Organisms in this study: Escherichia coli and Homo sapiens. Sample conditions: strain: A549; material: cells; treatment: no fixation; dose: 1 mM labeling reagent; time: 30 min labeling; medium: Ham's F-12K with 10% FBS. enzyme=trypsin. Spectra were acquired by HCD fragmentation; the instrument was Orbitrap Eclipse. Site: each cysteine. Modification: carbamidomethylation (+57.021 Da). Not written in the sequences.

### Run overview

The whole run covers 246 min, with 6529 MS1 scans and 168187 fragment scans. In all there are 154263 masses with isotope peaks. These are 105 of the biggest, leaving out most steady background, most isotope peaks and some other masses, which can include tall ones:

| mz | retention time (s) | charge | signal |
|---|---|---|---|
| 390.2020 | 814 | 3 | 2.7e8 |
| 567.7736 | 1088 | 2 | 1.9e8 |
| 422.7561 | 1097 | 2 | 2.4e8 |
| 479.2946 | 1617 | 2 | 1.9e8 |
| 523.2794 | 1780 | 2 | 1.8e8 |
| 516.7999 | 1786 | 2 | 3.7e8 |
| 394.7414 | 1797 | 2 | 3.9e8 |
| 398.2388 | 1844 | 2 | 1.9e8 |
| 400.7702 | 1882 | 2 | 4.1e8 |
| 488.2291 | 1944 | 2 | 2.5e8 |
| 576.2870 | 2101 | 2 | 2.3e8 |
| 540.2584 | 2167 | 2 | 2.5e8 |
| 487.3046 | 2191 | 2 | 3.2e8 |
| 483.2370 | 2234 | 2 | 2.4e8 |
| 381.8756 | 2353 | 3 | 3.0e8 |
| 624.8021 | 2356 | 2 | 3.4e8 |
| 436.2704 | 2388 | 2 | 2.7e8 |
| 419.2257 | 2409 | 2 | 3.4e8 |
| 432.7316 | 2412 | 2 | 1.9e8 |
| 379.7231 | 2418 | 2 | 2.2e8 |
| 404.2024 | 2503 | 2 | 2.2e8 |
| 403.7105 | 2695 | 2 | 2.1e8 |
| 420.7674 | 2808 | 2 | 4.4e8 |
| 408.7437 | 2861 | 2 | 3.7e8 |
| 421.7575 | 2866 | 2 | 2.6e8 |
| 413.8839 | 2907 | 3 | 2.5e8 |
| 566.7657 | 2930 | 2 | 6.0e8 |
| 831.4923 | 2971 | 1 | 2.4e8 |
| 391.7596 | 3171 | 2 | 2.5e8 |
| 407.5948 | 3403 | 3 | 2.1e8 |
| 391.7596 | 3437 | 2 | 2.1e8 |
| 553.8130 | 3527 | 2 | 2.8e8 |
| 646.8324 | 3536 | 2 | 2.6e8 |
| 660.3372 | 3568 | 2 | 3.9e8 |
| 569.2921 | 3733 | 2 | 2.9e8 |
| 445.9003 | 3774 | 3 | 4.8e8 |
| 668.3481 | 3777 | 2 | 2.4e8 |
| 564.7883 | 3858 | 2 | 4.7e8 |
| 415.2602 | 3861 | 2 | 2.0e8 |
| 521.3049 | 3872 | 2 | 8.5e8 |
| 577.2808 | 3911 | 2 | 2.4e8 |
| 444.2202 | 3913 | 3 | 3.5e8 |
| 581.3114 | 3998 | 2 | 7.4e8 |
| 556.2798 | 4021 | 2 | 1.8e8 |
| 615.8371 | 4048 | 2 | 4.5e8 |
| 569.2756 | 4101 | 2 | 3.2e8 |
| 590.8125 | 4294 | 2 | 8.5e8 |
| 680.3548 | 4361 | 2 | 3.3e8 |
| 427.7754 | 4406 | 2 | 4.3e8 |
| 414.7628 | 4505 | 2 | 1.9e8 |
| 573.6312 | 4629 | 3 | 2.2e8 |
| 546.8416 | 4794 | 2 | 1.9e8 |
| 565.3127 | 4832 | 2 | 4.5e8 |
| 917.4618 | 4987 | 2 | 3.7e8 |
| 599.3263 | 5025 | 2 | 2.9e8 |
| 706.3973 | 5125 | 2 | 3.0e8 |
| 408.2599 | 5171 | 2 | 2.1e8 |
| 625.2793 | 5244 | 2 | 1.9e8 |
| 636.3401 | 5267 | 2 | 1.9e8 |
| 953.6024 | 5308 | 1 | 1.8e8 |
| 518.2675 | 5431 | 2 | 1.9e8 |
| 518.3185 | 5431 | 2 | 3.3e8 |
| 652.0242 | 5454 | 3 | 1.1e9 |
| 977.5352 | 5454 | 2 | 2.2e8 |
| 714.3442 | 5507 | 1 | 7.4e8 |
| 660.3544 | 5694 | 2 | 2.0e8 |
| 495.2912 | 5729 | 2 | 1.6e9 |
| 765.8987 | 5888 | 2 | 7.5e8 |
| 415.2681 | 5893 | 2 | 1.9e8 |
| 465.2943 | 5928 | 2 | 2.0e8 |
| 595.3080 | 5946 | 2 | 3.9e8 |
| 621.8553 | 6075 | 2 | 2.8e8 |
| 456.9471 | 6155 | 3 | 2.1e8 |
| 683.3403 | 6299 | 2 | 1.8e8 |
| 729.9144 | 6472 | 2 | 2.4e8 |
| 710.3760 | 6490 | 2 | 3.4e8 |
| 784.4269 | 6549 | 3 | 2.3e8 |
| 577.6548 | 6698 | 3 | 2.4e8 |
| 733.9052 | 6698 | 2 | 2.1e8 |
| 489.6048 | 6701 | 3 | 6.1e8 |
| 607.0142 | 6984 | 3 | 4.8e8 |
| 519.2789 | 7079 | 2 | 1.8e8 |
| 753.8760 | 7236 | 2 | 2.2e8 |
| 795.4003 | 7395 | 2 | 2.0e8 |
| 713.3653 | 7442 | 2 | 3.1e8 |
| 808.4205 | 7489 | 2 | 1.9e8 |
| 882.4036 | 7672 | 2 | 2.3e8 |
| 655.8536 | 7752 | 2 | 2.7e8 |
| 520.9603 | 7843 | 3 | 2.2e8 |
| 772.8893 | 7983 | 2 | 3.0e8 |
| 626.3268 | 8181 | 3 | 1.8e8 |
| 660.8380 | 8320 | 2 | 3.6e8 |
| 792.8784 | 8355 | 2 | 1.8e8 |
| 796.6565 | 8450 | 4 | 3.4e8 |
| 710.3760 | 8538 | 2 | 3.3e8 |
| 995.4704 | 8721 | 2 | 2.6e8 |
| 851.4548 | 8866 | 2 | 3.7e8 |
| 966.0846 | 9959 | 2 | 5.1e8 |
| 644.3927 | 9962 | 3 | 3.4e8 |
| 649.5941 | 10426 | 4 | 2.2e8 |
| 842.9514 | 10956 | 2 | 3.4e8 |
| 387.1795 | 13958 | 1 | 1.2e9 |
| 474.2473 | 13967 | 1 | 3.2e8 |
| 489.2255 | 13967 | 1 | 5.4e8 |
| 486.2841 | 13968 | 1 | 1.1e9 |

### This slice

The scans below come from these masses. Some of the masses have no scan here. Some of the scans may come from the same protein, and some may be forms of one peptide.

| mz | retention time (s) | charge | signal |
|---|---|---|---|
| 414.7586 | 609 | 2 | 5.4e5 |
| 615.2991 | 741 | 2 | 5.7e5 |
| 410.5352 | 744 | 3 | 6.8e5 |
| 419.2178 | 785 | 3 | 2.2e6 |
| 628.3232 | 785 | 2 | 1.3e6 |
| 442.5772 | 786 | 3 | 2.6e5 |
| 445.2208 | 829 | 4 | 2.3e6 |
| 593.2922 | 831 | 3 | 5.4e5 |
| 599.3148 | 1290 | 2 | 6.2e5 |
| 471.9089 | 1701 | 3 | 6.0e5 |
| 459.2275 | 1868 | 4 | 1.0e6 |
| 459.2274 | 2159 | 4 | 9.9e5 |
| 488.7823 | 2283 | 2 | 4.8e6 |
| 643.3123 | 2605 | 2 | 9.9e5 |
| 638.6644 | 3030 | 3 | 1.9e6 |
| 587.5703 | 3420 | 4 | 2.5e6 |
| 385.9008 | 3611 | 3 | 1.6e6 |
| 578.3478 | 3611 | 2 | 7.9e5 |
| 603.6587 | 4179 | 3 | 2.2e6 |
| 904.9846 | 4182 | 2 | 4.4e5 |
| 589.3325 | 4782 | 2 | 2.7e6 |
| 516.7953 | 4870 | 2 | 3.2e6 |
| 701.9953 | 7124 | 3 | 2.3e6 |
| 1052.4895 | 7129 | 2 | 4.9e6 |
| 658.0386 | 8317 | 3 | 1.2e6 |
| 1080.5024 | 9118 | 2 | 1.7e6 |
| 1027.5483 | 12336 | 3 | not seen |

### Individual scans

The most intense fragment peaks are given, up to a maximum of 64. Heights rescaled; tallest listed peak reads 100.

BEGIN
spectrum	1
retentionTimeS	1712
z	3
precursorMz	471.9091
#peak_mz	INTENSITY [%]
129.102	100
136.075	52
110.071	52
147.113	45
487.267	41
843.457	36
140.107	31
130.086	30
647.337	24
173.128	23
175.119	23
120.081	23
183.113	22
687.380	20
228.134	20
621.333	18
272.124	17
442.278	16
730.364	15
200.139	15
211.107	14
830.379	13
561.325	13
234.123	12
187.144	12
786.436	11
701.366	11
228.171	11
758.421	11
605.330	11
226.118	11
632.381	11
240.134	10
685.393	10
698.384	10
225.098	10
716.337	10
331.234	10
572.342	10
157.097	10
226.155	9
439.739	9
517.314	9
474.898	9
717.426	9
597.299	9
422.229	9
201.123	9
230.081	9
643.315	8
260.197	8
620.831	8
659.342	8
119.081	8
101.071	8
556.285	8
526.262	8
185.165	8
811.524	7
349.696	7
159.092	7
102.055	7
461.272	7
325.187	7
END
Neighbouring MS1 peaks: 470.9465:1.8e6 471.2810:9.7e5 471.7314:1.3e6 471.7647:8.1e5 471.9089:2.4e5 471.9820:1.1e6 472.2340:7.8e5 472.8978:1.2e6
Candidates:
1. KPNEGADGQWK(prop)K - 40%
2. something unlisted - 60%
Protein: SERPINE1 mRNA-binding protein 1 (SERBP1, Q8NC51), if the peptide is right
Assignments: Q immonium (101.07) | E immonium (102.06) | y1-H2O (129.10) | y1-NH3 (130.09) | y1 (147.11) | W immonium (159.09) | b4-H2O²⁺ (226.12) | b2 (226.16) | y2 (331.23) | y3 (517.31) | b5 (526.26) | b6 (597.30) | y11²⁺ (643.32)

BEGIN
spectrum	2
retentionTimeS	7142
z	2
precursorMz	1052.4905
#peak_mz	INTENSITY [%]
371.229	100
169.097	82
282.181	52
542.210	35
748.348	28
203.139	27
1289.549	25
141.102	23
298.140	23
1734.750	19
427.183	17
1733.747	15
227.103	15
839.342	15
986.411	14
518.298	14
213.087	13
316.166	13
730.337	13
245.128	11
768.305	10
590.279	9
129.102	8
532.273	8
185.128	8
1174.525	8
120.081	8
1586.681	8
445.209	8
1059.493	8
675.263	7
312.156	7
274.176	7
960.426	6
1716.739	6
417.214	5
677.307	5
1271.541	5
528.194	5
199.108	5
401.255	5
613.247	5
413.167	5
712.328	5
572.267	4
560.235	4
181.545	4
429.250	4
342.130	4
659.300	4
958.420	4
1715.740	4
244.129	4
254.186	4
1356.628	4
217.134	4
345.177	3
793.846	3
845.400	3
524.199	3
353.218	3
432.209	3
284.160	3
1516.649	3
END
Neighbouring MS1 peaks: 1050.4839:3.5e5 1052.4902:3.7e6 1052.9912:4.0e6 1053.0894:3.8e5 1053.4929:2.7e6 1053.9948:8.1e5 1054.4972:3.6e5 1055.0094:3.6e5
Candidates:
1. TDKSSASAPDVDDPEAFPALA - 99%
Protein: SERPINE1 mRNA-binding protein 1 (SERBP1, Q8NC51)
Assignments: F immonium (120.08) | int AP-CO (141.10) | int AP (169.10) | y2-H2O (185.13) | int PE-CO (199.11) | y2 (203.14) | int PD (213.09) | int FP-CO (217.13) | int PE (227.10) | int DK (244.13) | int FP (245.13) | y3 (274.18) | int PAL (282.18) | int PEA (298.14) | int PDV (312.16) | int AFP (316.17) | int DPE (342.13) | b3 (345.18) | y4-H2O (353.22) | y4 (371.23) | int DPEA (413.17) | int PDVD (427.18) | int FPAL (429.25) | b4 (432.21) | int PEAF (445.21) | y5 (518.30) | int PDVDD (542.21) | b6-H2O (572.27) | b6 (590.28) | b7-H2O (659.30) | b7 (677.31) | b8-H2O (730.34) | b8 (748.35) | b16²⁺ (793.85) | b9 (845.40) | b10 (960.43) | b11 (1059.49) | b12 (1174.53) | b13-H2O (1271.54) | b13 (1289.55) | y13 (1356.63) | b16 (1586.68) | b17-H2O (1715.74) | b17-NH3 (1716.74) | b17 (1733.75) | b17 13C (1734.75)

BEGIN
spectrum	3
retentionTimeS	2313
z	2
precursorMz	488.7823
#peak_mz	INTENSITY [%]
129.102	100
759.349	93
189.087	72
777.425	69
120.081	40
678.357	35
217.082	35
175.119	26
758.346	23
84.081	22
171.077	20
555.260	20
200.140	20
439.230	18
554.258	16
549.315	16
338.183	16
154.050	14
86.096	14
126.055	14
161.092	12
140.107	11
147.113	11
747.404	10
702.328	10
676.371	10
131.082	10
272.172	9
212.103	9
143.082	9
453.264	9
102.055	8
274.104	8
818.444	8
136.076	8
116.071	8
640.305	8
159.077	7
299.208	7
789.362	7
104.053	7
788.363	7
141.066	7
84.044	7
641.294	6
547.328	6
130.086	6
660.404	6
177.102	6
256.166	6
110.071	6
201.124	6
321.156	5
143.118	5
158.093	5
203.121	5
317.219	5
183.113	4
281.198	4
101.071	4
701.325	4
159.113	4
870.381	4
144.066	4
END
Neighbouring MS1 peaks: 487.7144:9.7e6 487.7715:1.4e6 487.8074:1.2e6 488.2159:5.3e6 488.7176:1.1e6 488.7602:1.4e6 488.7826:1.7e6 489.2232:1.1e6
Candidates:
1. AKVEFNIR - 99%
Protein: SERPINE1 mRNA-binding protein 1 (SERBP1, Q8NC51)
Assignments: E-H2O immonium (84.04) | K-NH3 immonium (84.08) | L/I immonium (86.10) | E immonium (102.06) | F immonium (120.08) | y1-NH3 (158.09) | y1 (175.12) | b2-NH3 (183.11) | b2 (200.14) | b3-H2O (281.20) | b3 (299.21) | y7²⁺ (453.26) | y4 (549.32) | y5 (678.36) | y6 (777.43)
Looks chimeric with: SEGFDTYR [z=2] - b2 (217.08) | b3 (274.10) | y2 (338.18) | y3 (439.23) | y4 (554.26) | y5 (701.33) | y6 (758.35)

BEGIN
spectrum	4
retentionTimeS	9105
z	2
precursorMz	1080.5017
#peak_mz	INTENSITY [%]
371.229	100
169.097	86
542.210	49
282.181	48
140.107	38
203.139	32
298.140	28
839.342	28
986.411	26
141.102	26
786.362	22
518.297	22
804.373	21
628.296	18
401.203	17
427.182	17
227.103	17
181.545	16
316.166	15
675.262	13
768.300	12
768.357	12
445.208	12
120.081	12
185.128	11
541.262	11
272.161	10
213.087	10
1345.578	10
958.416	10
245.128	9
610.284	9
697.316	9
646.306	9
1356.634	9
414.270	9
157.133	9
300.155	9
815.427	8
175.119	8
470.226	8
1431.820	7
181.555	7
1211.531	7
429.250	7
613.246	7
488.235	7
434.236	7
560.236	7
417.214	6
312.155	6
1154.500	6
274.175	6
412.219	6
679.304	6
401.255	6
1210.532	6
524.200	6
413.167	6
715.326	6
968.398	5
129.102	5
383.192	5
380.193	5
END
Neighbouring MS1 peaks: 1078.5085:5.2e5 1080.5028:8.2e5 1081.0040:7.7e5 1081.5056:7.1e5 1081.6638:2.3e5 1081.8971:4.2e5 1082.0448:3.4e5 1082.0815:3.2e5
Candidates:
1. TDK(prop)SSASAPDVDDPEAFPALA - 40%
2. something unlisted - 60%
Protein: SERPINE1 mRNA-binding protein 1 (SERBP1, Q8NC51), if the peptide is right
Assignments: F immonium (120.08) | y2-H2O (185.13) | y2 (203.14) | y3 (274.18) | int PAL (282.18) | int PEA (298.14) | int PDV (312.16) | int AFP (316.17) | y4 (371.23) | b3-H2O (383.19) | b3 (401.20) | int DPEA (413.17) | int PDVD (427.18) | int FPAL (429.25) | int PEAF (445.21) | b4-H2O (470.23) | b4 (488.24) | y5 (518.30) | int PDVDD (542.21) | b6-H2O (628.30) | b6 (646.31) | b7-H2O (715.33) | b8-H2O (786.36) | b8 (804.37) | y8 (815.43) | b13 (1345.58) | y13 (1356.63)

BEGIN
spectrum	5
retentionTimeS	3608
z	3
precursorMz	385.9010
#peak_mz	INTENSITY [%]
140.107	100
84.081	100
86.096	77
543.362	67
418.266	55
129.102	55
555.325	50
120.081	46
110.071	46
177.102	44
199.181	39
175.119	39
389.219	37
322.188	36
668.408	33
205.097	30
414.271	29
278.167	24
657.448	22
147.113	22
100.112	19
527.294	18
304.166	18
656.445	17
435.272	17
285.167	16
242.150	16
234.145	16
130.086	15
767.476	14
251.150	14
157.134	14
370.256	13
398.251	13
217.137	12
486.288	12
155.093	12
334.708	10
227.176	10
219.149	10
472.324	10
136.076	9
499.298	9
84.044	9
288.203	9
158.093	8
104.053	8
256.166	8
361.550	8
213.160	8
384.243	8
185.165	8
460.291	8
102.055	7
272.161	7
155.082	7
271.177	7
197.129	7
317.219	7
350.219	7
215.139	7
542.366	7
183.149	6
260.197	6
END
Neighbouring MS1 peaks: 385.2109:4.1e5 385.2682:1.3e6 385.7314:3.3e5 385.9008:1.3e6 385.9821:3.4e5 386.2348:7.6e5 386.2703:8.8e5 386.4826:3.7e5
Candidates:
1. K(prop)GFVLHK(prop)SK - 90%
Protein: SERPINE1 mRNA-binding protein 1 (SERBP1, Q8NC51)
Assignments: K-NH3 immonium (84.08) | L/I immonium (86.10) | H immonium (110.07) | F immonium (120.08) | y1-H2O (129.10) | y1-NH3 (130.09) | y1 (147.11) | a1 (157.13) | y2 (234.15) | b2 (242.15) | y4²⁺ (278.17) | int GFV (304.17) | y5²⁺ (334.71) | int VLH (350.22) | y6²⁺ (384.24) | b3 (389.22) | y3 (418.27) | int LHK(prop) (435.27) | y8²⁺ (486.29) | y4 (555.33) | y5 (668.41) | y6 (767.48)

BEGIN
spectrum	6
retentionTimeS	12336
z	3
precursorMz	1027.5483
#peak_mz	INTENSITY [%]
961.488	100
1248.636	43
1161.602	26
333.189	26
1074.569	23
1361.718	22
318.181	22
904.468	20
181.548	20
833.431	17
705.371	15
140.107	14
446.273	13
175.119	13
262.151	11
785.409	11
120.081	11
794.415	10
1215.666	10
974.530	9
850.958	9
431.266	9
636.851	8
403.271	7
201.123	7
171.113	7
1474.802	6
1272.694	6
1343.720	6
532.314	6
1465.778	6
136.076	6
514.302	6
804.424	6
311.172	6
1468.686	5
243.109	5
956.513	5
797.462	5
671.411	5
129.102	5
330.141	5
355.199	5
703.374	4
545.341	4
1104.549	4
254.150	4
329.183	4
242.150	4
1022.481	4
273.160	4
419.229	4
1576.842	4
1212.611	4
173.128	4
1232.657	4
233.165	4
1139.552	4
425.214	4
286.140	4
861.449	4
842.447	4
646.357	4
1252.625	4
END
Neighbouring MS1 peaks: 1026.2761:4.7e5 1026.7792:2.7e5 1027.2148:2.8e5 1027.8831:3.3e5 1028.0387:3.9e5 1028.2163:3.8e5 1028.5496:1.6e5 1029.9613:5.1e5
Candidates:
1. VAFITGGGTGLGK(prop)GMTTLLSSLGAQCVIASR via the M+1 peak - 90%
Protein: 2,4-dienoyl-CoA reductase [(3E)-enoyl-CoA-producing], mitochondrial (DECR1, Q16698)
Assignments: F immonium (120.08) | b2 (171.11) | int LS-CO (173.13) | y1 (175.12) | int LS (201.12) | int GK(prop) (242.15) | y2 (262.15) | b3 (318.18) | int ITGG (329.18) | y3 (333.19) | a4 (403.27) | int FITG (419.23) | b4 (431.27) | y4 (446.27) | b5-H2O (514.30) | b5 (532.31) | y5 (545.34) | b14²⁺ (636.85) | b7 (646.36) | b8 (703.37) | y6 (705.37) | b17-H2O²⁺ (794.42) | b9 (804.42) | y7 (833.43) | b18-H2O²⁺ (850.96) | b10 (861.45) | y8 (904.47) | b11-H2O (956.51) | y9 (961.49) | b11 (974.53) | y10 (1074.57) | y11 (1161.60) | b13 (1215.67) | y12 (1248.64) | b14 (1272.69) | y13-H2O (1343.72) | y13 (1361.72) | y14 (1474.80)

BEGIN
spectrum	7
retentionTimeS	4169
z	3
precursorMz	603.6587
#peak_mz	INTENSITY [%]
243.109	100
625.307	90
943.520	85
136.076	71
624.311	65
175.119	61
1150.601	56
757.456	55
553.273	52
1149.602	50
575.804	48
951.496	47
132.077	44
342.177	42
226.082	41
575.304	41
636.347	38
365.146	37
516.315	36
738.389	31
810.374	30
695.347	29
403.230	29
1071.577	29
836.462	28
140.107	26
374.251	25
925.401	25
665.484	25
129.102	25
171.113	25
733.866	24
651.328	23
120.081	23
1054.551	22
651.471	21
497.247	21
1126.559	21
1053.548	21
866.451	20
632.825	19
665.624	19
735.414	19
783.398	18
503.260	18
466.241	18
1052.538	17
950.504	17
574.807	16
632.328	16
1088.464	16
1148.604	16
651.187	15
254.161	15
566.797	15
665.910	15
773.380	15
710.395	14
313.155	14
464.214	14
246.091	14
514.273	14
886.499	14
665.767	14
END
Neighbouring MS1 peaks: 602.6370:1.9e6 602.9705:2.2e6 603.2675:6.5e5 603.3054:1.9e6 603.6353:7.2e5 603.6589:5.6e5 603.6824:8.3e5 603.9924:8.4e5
Candidates:
1. RPDQQLQGEGK(prop)IIDR - 90%
Protein: SERPINE1 mRNA-binding protein 1 (SERBP1, Q8NC51)
Assignments: y1 (175.12) | b2 (254.16) | b5²⁺ (313.16) | y3 (403.23) | b4 (497.25) | y4 (516.32) | b5 (625.31) | a6 (710.40) | b6 (738.39) | y6 (757.46) | b7 (866.45) | y7 (886.50) | y8 (943.52) | y9-NH3 (1054.55) | y9 (1071.58)

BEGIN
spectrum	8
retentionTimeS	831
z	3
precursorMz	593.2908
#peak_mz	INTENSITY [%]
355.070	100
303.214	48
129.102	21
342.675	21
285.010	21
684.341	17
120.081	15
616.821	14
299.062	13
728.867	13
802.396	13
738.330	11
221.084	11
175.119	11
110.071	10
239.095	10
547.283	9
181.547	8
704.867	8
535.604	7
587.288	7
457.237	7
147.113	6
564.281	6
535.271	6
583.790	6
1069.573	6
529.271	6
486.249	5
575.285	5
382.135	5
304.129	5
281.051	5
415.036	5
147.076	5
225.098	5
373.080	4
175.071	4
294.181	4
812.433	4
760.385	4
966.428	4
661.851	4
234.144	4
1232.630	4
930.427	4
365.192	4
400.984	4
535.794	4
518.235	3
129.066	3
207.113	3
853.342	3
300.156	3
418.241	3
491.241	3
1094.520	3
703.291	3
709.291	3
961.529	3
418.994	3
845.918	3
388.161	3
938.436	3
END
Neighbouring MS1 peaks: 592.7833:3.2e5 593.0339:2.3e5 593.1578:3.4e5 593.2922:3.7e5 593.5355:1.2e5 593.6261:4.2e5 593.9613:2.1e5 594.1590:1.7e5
Candidates:
1. SSFSHYSGLKHEDKR - 99%
Protein: SERPINE1 mRNA-binding protein 1 (SERBP1, Q8NC51)
Assignments: H immonium (110.07) | F immonium (120.08) | a2 (147.08) | b2 (175.07) | y1 (175.12) | int SH (225.10) | y2 (303.21) | b3-H2O (304.13) | y5²⁺ (342.68) | int HED (382.14) | int SHY (388.16) | y3 (418.24) | y12³⁺ (486.25) | y4-H2O (529.27) | y13³⁺ (535.27) | y13³⁺ 13C (535.60) | y4 (547.28) | y14³⁺ (564.28) | p-H2O³⁺ (587.29) | y10²⁺ (616.82) | y5 (684.34) | b6 (709.29) | y12²⁺ (728.87) | b13²⁺ (738.33) | y13²⁺ (802.40) | y6 (812.43) | y14²⁺ (845.92) | b8 (853.34) | a9 (938.44) | b9 (966.43) | y9 (1069.57) | b10 (1094.52) | y10 (1232.63)

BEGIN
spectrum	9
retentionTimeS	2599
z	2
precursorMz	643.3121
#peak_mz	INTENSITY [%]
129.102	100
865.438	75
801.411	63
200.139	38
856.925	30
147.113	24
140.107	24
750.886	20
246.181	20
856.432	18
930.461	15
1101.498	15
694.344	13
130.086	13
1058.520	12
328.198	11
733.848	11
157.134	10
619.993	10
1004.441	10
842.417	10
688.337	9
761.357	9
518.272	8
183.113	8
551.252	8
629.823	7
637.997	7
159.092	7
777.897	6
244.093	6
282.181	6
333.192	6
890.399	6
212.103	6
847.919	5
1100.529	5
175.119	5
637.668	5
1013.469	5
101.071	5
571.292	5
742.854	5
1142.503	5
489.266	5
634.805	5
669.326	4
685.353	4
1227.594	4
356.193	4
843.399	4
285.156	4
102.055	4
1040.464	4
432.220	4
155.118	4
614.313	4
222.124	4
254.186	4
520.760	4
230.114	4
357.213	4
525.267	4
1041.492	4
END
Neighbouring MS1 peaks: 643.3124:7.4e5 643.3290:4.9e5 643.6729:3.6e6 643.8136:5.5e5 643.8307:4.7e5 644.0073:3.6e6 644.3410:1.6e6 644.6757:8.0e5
Candidates:
1. K(prop)PNEGADGQWK - 90%
Protein: SERPINE1 mRNA-binding protein 1 (SERBP1, Q8NC51)
Assignments: Q immonium (101.07) | E immonium (102.06) | y1-H2O (129.10) | y1-NH3 (130.09) | y1 (147.11) | a1 (157.13) | W immonium (159.09) | a2 (254.19) | b2 (282.18) | y2 (333.19) | y4 (518.27) | b4 (525.27) | y10²⁺ (551.25) | p-NH3²⁺ (634.81) | y7 (761.36) | y8 (890.40) | y9 (1004.44) | y10 (1101.50)

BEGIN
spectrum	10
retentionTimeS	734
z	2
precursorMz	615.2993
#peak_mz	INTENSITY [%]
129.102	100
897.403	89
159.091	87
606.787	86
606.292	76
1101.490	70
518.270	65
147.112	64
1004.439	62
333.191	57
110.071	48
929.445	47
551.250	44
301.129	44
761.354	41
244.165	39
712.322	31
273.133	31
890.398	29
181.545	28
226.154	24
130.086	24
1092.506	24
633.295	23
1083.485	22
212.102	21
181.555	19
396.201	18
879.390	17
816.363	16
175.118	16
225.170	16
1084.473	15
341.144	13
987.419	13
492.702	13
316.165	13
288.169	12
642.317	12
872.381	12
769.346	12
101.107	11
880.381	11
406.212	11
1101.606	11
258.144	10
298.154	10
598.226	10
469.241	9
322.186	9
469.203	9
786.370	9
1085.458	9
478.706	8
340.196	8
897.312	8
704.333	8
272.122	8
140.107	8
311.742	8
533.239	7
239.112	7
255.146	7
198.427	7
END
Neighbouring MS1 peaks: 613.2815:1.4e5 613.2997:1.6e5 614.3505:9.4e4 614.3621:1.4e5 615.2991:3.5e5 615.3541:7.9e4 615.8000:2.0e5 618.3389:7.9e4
Relative to scan 9, the neutral mass is about 56.03 Da lighter. Shared peaks include scan 9's y1, y2, y4, y7, y8, y9, y10 and y10²⁺. Moved by the same mass: scan 9's b2 to 226.15, b4 to 469.24.
Candidates:
1. KPNEGADGQWK - 99%
Protein: SERPINE1 mRNA-binding protein 1 (SERBP1, Q8NC51)
Assignments: a1 (101.11) | y1-H2O (129.10) | y1-NH3 (130.09) | y1 (147.11) | W immonium (159.09) | int PN (212.10) | b2 (226.15) | y2-NH3 (316.17) | b3-H2O (322.19) | y2 (333.19) | b3 (340.20) | int PNE (341.14) | int PNEGA (469.20) | b4 (469.24) | y4 (518.27) | b10-H2O²⁺ (533.24) | y10²⁺ (551.25) | p-H2O²⁺ (606.29) | p-NH3²⁺ (606.79) | y5 (633.30) | y6 (704.33) | b7 (712.32) | y7 (761.35) | b8 (769.35) | y8-H2O (872.38) | b9-H2O (879.39) | b9-NH3 (880.38) | y8 (890.40) | b9 (897.40) | y9-NH3 (987.42) | y9 (1004.44) | b10 (1083.49) | y10-NH3 (1084.47) | y10 (1101.49)

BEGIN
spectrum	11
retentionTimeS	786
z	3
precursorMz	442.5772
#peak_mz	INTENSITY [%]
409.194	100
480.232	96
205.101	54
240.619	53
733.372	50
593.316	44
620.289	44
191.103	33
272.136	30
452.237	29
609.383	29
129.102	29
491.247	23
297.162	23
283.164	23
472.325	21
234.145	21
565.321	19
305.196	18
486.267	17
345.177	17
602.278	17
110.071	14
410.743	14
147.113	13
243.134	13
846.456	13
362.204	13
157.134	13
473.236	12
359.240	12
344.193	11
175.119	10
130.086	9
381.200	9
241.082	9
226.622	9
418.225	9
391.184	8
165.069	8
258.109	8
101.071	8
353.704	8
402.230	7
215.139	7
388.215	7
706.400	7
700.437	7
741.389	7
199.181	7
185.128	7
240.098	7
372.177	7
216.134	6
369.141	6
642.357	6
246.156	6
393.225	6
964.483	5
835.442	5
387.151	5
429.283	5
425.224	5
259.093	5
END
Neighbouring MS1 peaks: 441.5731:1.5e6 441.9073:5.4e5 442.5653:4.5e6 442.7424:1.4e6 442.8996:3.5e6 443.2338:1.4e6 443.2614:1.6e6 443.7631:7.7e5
Candidates:
1. K(prop)KEAGGGGVGGPGAK - 35%
2. something unlisted - 65%
Protein: SERPINE1 mRNA-binding protein 1 (SERBP1, Q8NC51), if the peptide is right
Assignments: y1-H2O (129.10) | y1-NH3 (130.09) | y1 (147.11) | a1 (157.13) | y6 (486.27) | y8 (642.36) | b8 (741.39)

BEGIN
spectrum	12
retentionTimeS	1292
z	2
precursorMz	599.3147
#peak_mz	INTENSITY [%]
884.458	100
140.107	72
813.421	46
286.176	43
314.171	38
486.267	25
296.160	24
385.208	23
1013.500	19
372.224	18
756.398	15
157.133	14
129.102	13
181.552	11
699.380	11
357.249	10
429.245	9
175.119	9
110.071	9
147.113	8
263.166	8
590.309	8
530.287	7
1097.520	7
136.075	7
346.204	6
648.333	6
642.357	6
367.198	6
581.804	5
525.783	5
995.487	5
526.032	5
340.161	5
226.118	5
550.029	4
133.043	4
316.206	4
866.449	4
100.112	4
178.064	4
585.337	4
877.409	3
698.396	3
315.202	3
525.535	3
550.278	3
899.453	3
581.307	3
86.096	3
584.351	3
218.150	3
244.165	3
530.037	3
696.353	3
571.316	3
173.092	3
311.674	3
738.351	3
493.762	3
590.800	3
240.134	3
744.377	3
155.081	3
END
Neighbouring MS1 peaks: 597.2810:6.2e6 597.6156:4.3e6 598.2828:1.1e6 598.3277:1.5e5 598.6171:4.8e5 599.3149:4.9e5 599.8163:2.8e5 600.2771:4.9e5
Candidates:
1. K(prop)EAGGGGVGGPGAK - 90%
Protein: SERPINE1 mRNA-binding protein 1 (SERBP1, Q8NC51)
Assignments: y1-H2O (129.10) | y1 (147.11) | int GP (155.08) | a1 (157.13) | y2 (218.15) | int PGA (226.12) | a2 (286.18) | b2-H2O (296.16) | b2 (314.17) | b3-H2O (367.20) | y4 (372.22) | b3 (385.21) | y5 (429.25) | y6 (486.27) | y7 (585.34) | p-H2O²⁺ (590.31) | p-NH3²⁺ (590.80) | y8 (642.36) | y9 (699.38) | y10 (756.40) | y11 (813.42) | y12 (884.46) | y13-H2O (995.49) | y13 (1013.50)

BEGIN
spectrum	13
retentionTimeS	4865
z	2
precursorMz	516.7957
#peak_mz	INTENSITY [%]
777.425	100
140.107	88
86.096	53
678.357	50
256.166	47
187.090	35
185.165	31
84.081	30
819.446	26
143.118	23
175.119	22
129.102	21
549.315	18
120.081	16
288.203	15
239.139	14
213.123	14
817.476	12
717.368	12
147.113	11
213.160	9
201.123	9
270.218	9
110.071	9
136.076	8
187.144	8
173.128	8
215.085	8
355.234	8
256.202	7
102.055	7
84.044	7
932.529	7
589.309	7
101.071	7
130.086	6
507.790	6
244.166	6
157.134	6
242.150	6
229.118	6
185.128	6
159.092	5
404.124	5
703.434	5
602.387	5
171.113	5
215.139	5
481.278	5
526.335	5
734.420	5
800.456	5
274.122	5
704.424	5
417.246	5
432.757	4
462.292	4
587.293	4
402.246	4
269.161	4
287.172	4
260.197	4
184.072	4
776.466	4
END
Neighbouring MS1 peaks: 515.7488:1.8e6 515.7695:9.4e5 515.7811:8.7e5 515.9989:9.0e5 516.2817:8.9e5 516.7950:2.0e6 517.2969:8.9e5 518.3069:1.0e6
Compared with scan 3, the neutral mass is about 56.03 Da heavier. Shared peaks include that scan's y1, y4, y5 and y6. Shifted by that mass, divided by the ion's charge: that scan's b2 to 256.17, b3 to 355.23, y7²⁺ to 481.28.
Candidates:
1. AK(prop)VEFNIR - 90%
Protein: SERPINE1 mRNA-binding protein 1 (SERBP1, Q8NC51)
Assignments: E-H2O immonium (84.04) | L/I immonium (86.10) | E immonium (102.06) | F immonium (120.08) | y1 (175.12) | b2-NH3 (239.14) | b2 (256.17) | y2 (288.20) | b3 (355.23) | y3 (402.25) | y7²⁺ (481.28) | p-H2O²⁺ (507.79) | y4 (549.32) | y5 (678.36) | y6 (777.43)

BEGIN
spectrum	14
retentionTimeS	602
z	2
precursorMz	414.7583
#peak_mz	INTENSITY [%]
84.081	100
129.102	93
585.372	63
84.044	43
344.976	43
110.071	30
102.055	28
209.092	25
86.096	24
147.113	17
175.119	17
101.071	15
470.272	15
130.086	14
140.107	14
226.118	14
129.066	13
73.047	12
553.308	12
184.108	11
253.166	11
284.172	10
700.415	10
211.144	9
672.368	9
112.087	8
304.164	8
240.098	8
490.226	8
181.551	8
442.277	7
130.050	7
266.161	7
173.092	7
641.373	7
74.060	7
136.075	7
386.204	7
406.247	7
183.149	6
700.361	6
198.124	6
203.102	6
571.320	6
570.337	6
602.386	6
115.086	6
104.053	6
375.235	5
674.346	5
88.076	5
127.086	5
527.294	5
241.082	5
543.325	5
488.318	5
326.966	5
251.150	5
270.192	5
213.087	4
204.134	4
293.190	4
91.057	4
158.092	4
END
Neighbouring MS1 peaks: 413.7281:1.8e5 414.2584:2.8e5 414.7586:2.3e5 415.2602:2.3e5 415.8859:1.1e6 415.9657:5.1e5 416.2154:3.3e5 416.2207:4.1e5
Candidates:
1. KGFVLHK - 70%
2. NKPLISR via the M+1 peak - 10%
3. something unlisted - 20%
More than one peptide fits the precursor and some of the fragments.
Protein: SERPINE1 mRNA-binding protein 1 (SERBP1, Q8NC51), if the peptide is right
Assignments under the best match: K-NH3 immonium (84.08) | L/I immonium (86.10) | H immonium (110.07) | y1-H2O (129.10) | y1-NH3 (130.09) | y1 (147.11) | y2-H2O (266.16) | y2 (284.17) | p-NH3²⁺ (406.25) | y6 (700.42)

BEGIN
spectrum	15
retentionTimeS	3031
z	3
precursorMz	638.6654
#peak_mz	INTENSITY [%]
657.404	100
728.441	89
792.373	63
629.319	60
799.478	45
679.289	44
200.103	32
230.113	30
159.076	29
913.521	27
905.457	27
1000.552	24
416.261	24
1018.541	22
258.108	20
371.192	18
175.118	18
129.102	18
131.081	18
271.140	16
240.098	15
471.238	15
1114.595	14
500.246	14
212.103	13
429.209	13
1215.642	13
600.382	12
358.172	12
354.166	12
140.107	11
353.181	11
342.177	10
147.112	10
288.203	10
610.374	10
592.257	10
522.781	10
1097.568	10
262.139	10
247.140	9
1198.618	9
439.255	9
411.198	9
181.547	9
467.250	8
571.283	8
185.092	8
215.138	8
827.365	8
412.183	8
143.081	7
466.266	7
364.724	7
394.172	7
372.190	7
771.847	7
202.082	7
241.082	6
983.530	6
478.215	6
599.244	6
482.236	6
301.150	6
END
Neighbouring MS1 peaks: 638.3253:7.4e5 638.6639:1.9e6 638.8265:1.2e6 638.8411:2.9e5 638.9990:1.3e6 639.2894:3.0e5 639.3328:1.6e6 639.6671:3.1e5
Candidates:
1. SAAQAAAQTNSNAAGK(prop)QLR - 90%
Protein: SERPINE1 mRNA-binding protein 1 (SERBP1, Q8NC51)
Assignments: a2 (131.08) | int AA (143.08) | b2 (159.08) | y1 (175.12) | int AQ (200.10) | int NS (202.08) | b3-H2O (212.10) | b3 (230.11) | int AAQ (271.14) | y2 (288.20) | int AQT (301.15) | int AAQA (342.18) | b4 (358.17) | y6²⁺ (364.72) | int AAQT (372.19) | b5-H2O (411.20) | b5-NH3 (412.18) | y3 (416.26) | b5 (429.21) | b6-H2O (482.24) | b6 (500.25) | b7 (571.28) | y4 (600.38) | y5 (657.40) | y6 (728.44) | y7 (799.48) | y18-NH3²⁺ (905.46) | y8 (913.52) | y9-NH3 (983.53) | y9 (1000.55) | y10-NH3 (1097.57) | y10 (1114.60) | y11-NH3 (1198.62) | y11 (1215.64)

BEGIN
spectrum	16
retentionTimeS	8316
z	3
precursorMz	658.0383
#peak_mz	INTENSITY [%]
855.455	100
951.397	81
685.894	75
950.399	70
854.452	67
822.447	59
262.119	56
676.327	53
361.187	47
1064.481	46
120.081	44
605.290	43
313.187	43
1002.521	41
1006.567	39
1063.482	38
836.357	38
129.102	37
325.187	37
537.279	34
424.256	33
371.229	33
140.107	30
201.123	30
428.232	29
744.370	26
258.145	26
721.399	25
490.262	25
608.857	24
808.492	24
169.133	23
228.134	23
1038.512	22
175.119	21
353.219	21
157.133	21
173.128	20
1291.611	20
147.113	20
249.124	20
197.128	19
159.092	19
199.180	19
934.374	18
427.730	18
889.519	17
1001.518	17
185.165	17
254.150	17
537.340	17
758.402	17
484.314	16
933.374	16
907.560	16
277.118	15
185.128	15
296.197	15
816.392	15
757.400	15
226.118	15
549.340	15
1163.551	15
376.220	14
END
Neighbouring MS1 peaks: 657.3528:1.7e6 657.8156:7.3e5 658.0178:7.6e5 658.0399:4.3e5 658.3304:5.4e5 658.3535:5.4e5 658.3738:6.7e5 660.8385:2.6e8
Candidates:
1. FNVIQPGPIK(prop)TK(prop)GAFSR - 90%
Protein: 2,4-dienoyl-CoA reductase [(3E)-enoyl-CoA-producing], mitochondrial (DECR1, Q16698)
Assignments: F immonium (120.08) | y1 (175.12) | b2 (262.12) | int K(prop)GA (313.19) | b3 (361.19) | y5 (537.28) | int PGPIK(prop) (549.34) | y10²⁺ (608.86) | y12²⁺ (685.89) | y6 (721.40) | y7 (822.45) | y8 (1006.57)

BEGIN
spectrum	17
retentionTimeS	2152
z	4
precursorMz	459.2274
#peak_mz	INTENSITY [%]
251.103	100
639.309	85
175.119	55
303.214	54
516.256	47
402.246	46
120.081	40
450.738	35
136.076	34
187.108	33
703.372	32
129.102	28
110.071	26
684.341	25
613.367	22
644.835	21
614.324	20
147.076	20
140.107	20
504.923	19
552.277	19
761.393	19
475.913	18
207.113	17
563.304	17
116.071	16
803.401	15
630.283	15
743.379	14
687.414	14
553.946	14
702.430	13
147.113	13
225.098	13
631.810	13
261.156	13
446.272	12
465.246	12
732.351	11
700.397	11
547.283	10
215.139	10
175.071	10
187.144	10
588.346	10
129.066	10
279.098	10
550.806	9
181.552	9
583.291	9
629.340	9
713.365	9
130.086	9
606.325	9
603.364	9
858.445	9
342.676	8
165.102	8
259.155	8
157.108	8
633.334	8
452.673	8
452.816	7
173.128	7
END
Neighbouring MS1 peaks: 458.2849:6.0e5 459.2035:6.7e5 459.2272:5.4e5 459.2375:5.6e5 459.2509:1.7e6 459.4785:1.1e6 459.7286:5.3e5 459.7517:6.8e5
Against scan 8, this peptide measures about 56.03 Da heavier. Shared peaks include scan 8's b2, y1, y2, y4, y5 and y5²⁺. Moved by the same mass, divided by the ion's charge: that scan's y10²⁺ to 644.84, y12³⁺ to 504.92, y13³⁺ to 553.95.
Candidates:
1. SSFSHYSGLK(prop)HEDKR - 80%
2. something unlisted - 20%
Protein: SERPINE1 mRNA-binding protein 1 (SERBP1, Q8NC51), if the peptide is right
Assignments: H immonium (110.07) | F immonium (120.08) | Y immonium (136.08) | a2 (147.08) | y1-H2O (157.11) | b2 (175.07) | y1 (175.12) | y2 (303.21) | y5²⁺ (342.68) | y11³⁺ (475.91) | y12³⁺ (504.92) | y4 (547.28) | y13³⁺ (553.95) | y9²⁺ (563.30) | y10²⁺ (644.84) | y5 (684.34) | y11²⁺ (713.37)

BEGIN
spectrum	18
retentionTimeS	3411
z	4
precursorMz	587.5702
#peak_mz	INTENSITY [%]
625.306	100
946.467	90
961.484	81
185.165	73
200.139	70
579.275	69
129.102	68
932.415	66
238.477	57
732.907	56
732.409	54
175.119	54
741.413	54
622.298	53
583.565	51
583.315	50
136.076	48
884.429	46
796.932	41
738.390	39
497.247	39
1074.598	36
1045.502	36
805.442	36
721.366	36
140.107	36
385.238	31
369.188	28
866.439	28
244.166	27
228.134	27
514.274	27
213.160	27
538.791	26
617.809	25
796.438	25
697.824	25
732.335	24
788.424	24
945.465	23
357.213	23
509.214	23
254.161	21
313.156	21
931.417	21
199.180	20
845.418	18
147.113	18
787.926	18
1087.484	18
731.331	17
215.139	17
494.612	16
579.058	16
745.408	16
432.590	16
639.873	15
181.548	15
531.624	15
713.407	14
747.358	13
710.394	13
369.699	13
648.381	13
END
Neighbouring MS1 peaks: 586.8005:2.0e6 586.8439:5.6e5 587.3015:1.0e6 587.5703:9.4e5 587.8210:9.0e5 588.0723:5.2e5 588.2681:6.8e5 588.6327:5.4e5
Compared with scan 7, the neutral mass is about 538.30 Da heavier. The peaks in common include that scan's b2, b4, b5, b5²⁺, b6 and y1.
Candidates:
1. RPDQQLQGEGK(prop)IIDRRPER - 85%
2. something unlisted - 15%
Protein: SERPINE1 mRNA-binding protein 1 (SERBP1, Q8NC51)
Assignments: y1 (175.12) | y5³⁺ (238.48) | b2 (254.16) | b5²⁺ (313.16) | y5²⁺ (357.21) | b3 (369.19) | b6²⁺ (369.70) | y10³⁺ (432.59) | y12³⁺ (494.61) | b4 (497.25) | p-NH3⁴⁺ (583.32) | p-NH3⁴⁺ 13C (583.57) | b5 (625.31) | y10-NH3²⁺ (639.87) | y10²⁺ (648.38) | a6 (710.39) | b6-NH3 (721.37) | y12-H2O²⁺ (732.41) | y12-H2O²⁺ 13C (732.91) | b6 (738.39) | y12²⁺ (741.41) | y13-H2O²⁺ (796.44) | y13-NH3²⁺ (796.93) | y13²⁺ (805.44)

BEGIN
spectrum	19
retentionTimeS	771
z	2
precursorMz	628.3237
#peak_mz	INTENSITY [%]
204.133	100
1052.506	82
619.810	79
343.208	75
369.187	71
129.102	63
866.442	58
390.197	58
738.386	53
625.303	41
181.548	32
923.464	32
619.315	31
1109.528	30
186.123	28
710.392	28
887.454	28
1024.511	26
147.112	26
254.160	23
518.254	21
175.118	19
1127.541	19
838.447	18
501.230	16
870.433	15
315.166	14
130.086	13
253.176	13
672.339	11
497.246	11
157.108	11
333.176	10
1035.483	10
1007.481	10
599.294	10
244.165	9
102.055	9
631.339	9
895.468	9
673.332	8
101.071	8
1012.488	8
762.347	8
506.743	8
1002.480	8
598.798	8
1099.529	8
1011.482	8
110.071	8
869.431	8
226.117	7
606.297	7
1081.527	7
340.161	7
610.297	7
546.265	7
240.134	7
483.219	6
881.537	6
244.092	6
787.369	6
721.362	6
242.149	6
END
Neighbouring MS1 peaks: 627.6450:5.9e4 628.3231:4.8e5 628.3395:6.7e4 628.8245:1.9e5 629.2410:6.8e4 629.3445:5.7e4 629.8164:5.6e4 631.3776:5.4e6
Against scan 7, this peptide measures about 553.32 Da lighter. The peaks in common include that scan's b2, b4, b5, b6 and b7. Shifted by that mass: scan 7's y6 to 204.13 (y2 here), y7 to 333.18 (y3 here), y8 to 390.20 (y4 here), y9 to 518.25 (y5 here).
Candidates:
1. RPDQQLQGEGK - 99%
Protein: SERPINE1 mRNA-binding protein 1 (SERBP1, Q8NC51)
Assignments: Q immonium (101.07) | E immonium (102.06) | y1-H2O (129.10) | y1-NH3 (130.09) | y1 (147.11) | y2-H2O (186.12) | y2 (204.13) | int QL (242.15) | int DQ (244.09) | b2 (254.16) | y3-H2O (315.17) | y3 (333.18) | b3 (369.19) | y4 (390.20) | b4 (497.25) | y5-NH3 (501.23) | y5 (518.25) | b10-H2O²⁺ (546.27) | p-H2O²⁺ (619.32) | p-NH3²⁺ (619.81) | b5 (625.30) | y6 (631.34) | a6 (710.39) | b6-NH3 (721.36) | b6 (738.39) | a7 (838.45) | b7 (866.44) | y8-NH3 (870.43) | y8 (887.45) | a8 (895.47) | b8 (923.46) | y9 (1002.48) | a9 (1024.51) | b9-NH3 (1035.48) | b9 (1052.51) | y10-H2O (1081.53) | y10 (1099.53) | b10 (1109.53)

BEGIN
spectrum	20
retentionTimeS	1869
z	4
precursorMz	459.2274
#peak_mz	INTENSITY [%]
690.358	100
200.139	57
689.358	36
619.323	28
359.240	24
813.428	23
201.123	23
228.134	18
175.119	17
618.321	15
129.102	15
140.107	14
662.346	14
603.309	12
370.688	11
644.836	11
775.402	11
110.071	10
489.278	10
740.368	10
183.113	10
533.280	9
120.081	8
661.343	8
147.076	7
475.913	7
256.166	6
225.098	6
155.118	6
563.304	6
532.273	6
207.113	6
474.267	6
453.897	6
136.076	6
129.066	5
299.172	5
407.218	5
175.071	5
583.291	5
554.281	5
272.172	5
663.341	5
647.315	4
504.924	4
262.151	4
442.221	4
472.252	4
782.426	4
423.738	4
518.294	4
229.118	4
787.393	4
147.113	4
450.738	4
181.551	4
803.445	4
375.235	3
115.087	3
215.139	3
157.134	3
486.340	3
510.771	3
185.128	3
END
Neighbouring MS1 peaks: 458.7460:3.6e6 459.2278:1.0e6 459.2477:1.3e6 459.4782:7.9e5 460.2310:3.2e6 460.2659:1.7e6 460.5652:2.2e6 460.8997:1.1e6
Compared with scan 8, this peptide measures about 56.03 Da heavier. Shared peaks include scan 8's b2 and y1. Moved by the same mass, divided by the ion's charge: that scan's y2 to 359.24, y3 to 474.27, y4 to 603.31, y5 to 740.37, y5²⁺ to 370.69.
Candidates:
1. SSFSHYSGLKHEDK(prop)R - 90%
Protein: SERPINE1 mRNA-binding protein 1 (SERBP1, Q8NC51)
Assignments: H immonium (110.07) | F immonium (120.08) | Y immonium (136.08) | a2 (147.08) | b2 (175.07) | y1 (175.12) | y2 (359.24) | y5²⁺ (370.69) | y3 (474.27) | y11³⁺ (475.91) | y12³⁺ (504.92) | y9²⁺ (563.30) | y4 (603.31) | y10²⁺ (644.84) | y5 (740.37)

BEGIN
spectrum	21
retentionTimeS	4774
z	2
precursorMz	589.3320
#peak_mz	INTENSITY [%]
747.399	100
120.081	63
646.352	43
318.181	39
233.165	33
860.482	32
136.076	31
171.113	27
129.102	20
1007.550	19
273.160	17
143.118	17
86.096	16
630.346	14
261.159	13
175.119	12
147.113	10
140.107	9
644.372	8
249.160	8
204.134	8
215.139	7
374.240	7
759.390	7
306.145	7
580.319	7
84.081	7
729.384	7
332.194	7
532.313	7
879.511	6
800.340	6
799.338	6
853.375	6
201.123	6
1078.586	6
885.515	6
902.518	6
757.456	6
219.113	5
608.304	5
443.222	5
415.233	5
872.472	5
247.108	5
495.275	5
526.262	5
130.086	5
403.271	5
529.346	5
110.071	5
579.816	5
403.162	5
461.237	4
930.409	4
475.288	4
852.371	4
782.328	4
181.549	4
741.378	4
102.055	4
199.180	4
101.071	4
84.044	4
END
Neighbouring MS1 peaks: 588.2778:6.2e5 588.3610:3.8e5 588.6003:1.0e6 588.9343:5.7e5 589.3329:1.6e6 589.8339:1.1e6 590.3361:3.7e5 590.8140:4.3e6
Candidates:
1. VAFITGGGTGLGK - 99%
Protein: 2,4-dienoyl-CoA reductase [(3E)-enoyl-CoA-producing], mitochondrial (DECR1, Q16698)
Assignments: K-NH3 immonium (84.08) | L/I immonium (86.10) | F immonium (120.08) | y1-H2O (129.10) | y1-NH3 (130.09) | a2 (143.12) | y1 (147.11) | b2 (171.11) | y2 (204.13) | int IT (215.14) | int AF (219.11) | int FI-CO (233.17) | int FI (261.16) | b3 (318.18) | y4 (374.24) | y5 (475.29) | y11-H2O²⁺ (495.28) | b5 (532.31) | b7 (646.35) | y9-H2O (729.38) | y9 (747.40) | y10 (860.48) | y11 (1007.55) | y12 (1078.59)
Looks chimeric with: YGGRDYSLDEFEANK [z=3] - y3 (332.19) | y4 (461.24) | y5 (608.30) | b7 (799.34) | y7 (852.37)

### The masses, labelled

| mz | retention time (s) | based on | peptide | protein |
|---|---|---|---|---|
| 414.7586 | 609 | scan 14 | KGFVLHK (uncertain) | SERBP1, if the peptide is right |
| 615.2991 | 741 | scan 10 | KPNEGADGQWK | SERBP1 |
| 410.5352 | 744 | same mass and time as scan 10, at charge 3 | KPNEGADGQWK | SERBP1 |
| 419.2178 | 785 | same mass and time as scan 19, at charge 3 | RPDQQLQGEGK | SERBP1 |
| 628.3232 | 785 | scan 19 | RPDQQLQGEGK | SERBP1 |
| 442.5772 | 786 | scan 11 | K(prop)KEAGGGGVGGPGAK (only a guess) | SERBP1, if the peptide is right |
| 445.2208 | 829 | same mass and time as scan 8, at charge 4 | SSFSHYSGLKHEDKR | SERBP1 |
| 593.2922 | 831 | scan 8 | SSFSHYSGLKHEDKR | SERBP1 |
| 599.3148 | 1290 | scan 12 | K(prop)EAGGGGVGGPGAK | SERBP1 |
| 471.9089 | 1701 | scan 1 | KPNEGADGQWK(prop)K (only a guess) | SERBP1, if the peptide is right |
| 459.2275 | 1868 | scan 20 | SSFSHYSGLKHEDK(prop)R | SERBP1 |
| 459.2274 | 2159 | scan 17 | SSFSHYSGLK(prop)HEDKR (uncertain) | SERBP1, if the peptide is right |
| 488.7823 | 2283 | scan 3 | AKVEFNIR | SERBP1 |
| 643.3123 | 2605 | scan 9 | K(prop)PNEGADGQWK | SERBP1 |
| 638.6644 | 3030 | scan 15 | SAAQAAAQTNSNAAGK(prop)QLR | SERBP1 |
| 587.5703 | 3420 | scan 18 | RPDQQLQGEGK(prop)IIDRRPER | SERBP1 |
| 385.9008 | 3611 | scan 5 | K(prop)GFVLHK(prop)SK | SERBP1 |
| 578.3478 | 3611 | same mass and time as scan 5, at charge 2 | K(prop)GFVLHK(prop)SK | SERBP1 |
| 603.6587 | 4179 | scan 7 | RPDQQLQGEGK(prop)IIDR | SERBP1 |
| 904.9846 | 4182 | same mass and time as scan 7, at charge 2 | RPDQQLQGEGK(prop)IIDR | SERBP1 |
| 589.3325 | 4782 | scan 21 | VAFITGGGTGLGK | DECR1 |
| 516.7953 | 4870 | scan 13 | AK(prop)VEFNIR | SERBP1 |
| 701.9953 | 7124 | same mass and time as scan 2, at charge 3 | TDKSSASAPDVDDPEAFPALA | SERBP1 |
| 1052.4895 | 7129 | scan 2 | TDKSSASAPDVDDPEAFPALA | SERBP1 |
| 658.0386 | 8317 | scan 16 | FNVIQPGPIK(prop)TK(prop)GAFSR | DECR1 |
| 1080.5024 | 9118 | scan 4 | TDK(prop)SSASAPDVDDPEAFPALA (only a guess) | SERBP1, if the peptide is right |
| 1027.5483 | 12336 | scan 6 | VAFITGGGTGLGK(prop)GMTTLLSSLGAQCVIASR via the M+1 peak | DECR1 |

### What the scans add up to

- Scans 2, 3, 5, 7, 8, 9, 10, 12, 13, 15, 18, 19 and 20: 10 peptides of SERPINE1 mRNA-binding protein 1 (SERBP1, Q8NC51). These scans cover residues 39-71, 112-130, 202-216, 302-329 and 388-408 of its 408 residues. Scans 1, 4, 11, 14 and 17 may belong here too.
- Scans 6, 16 and 21: 3 peptides of 2,4-dienoyl-CoA reductase [(3E)-enoyl-CoA-producing], mitochondrial (DECR1, Q16698). These scans cover residues 61-91 and 235-251 of its 335 residues.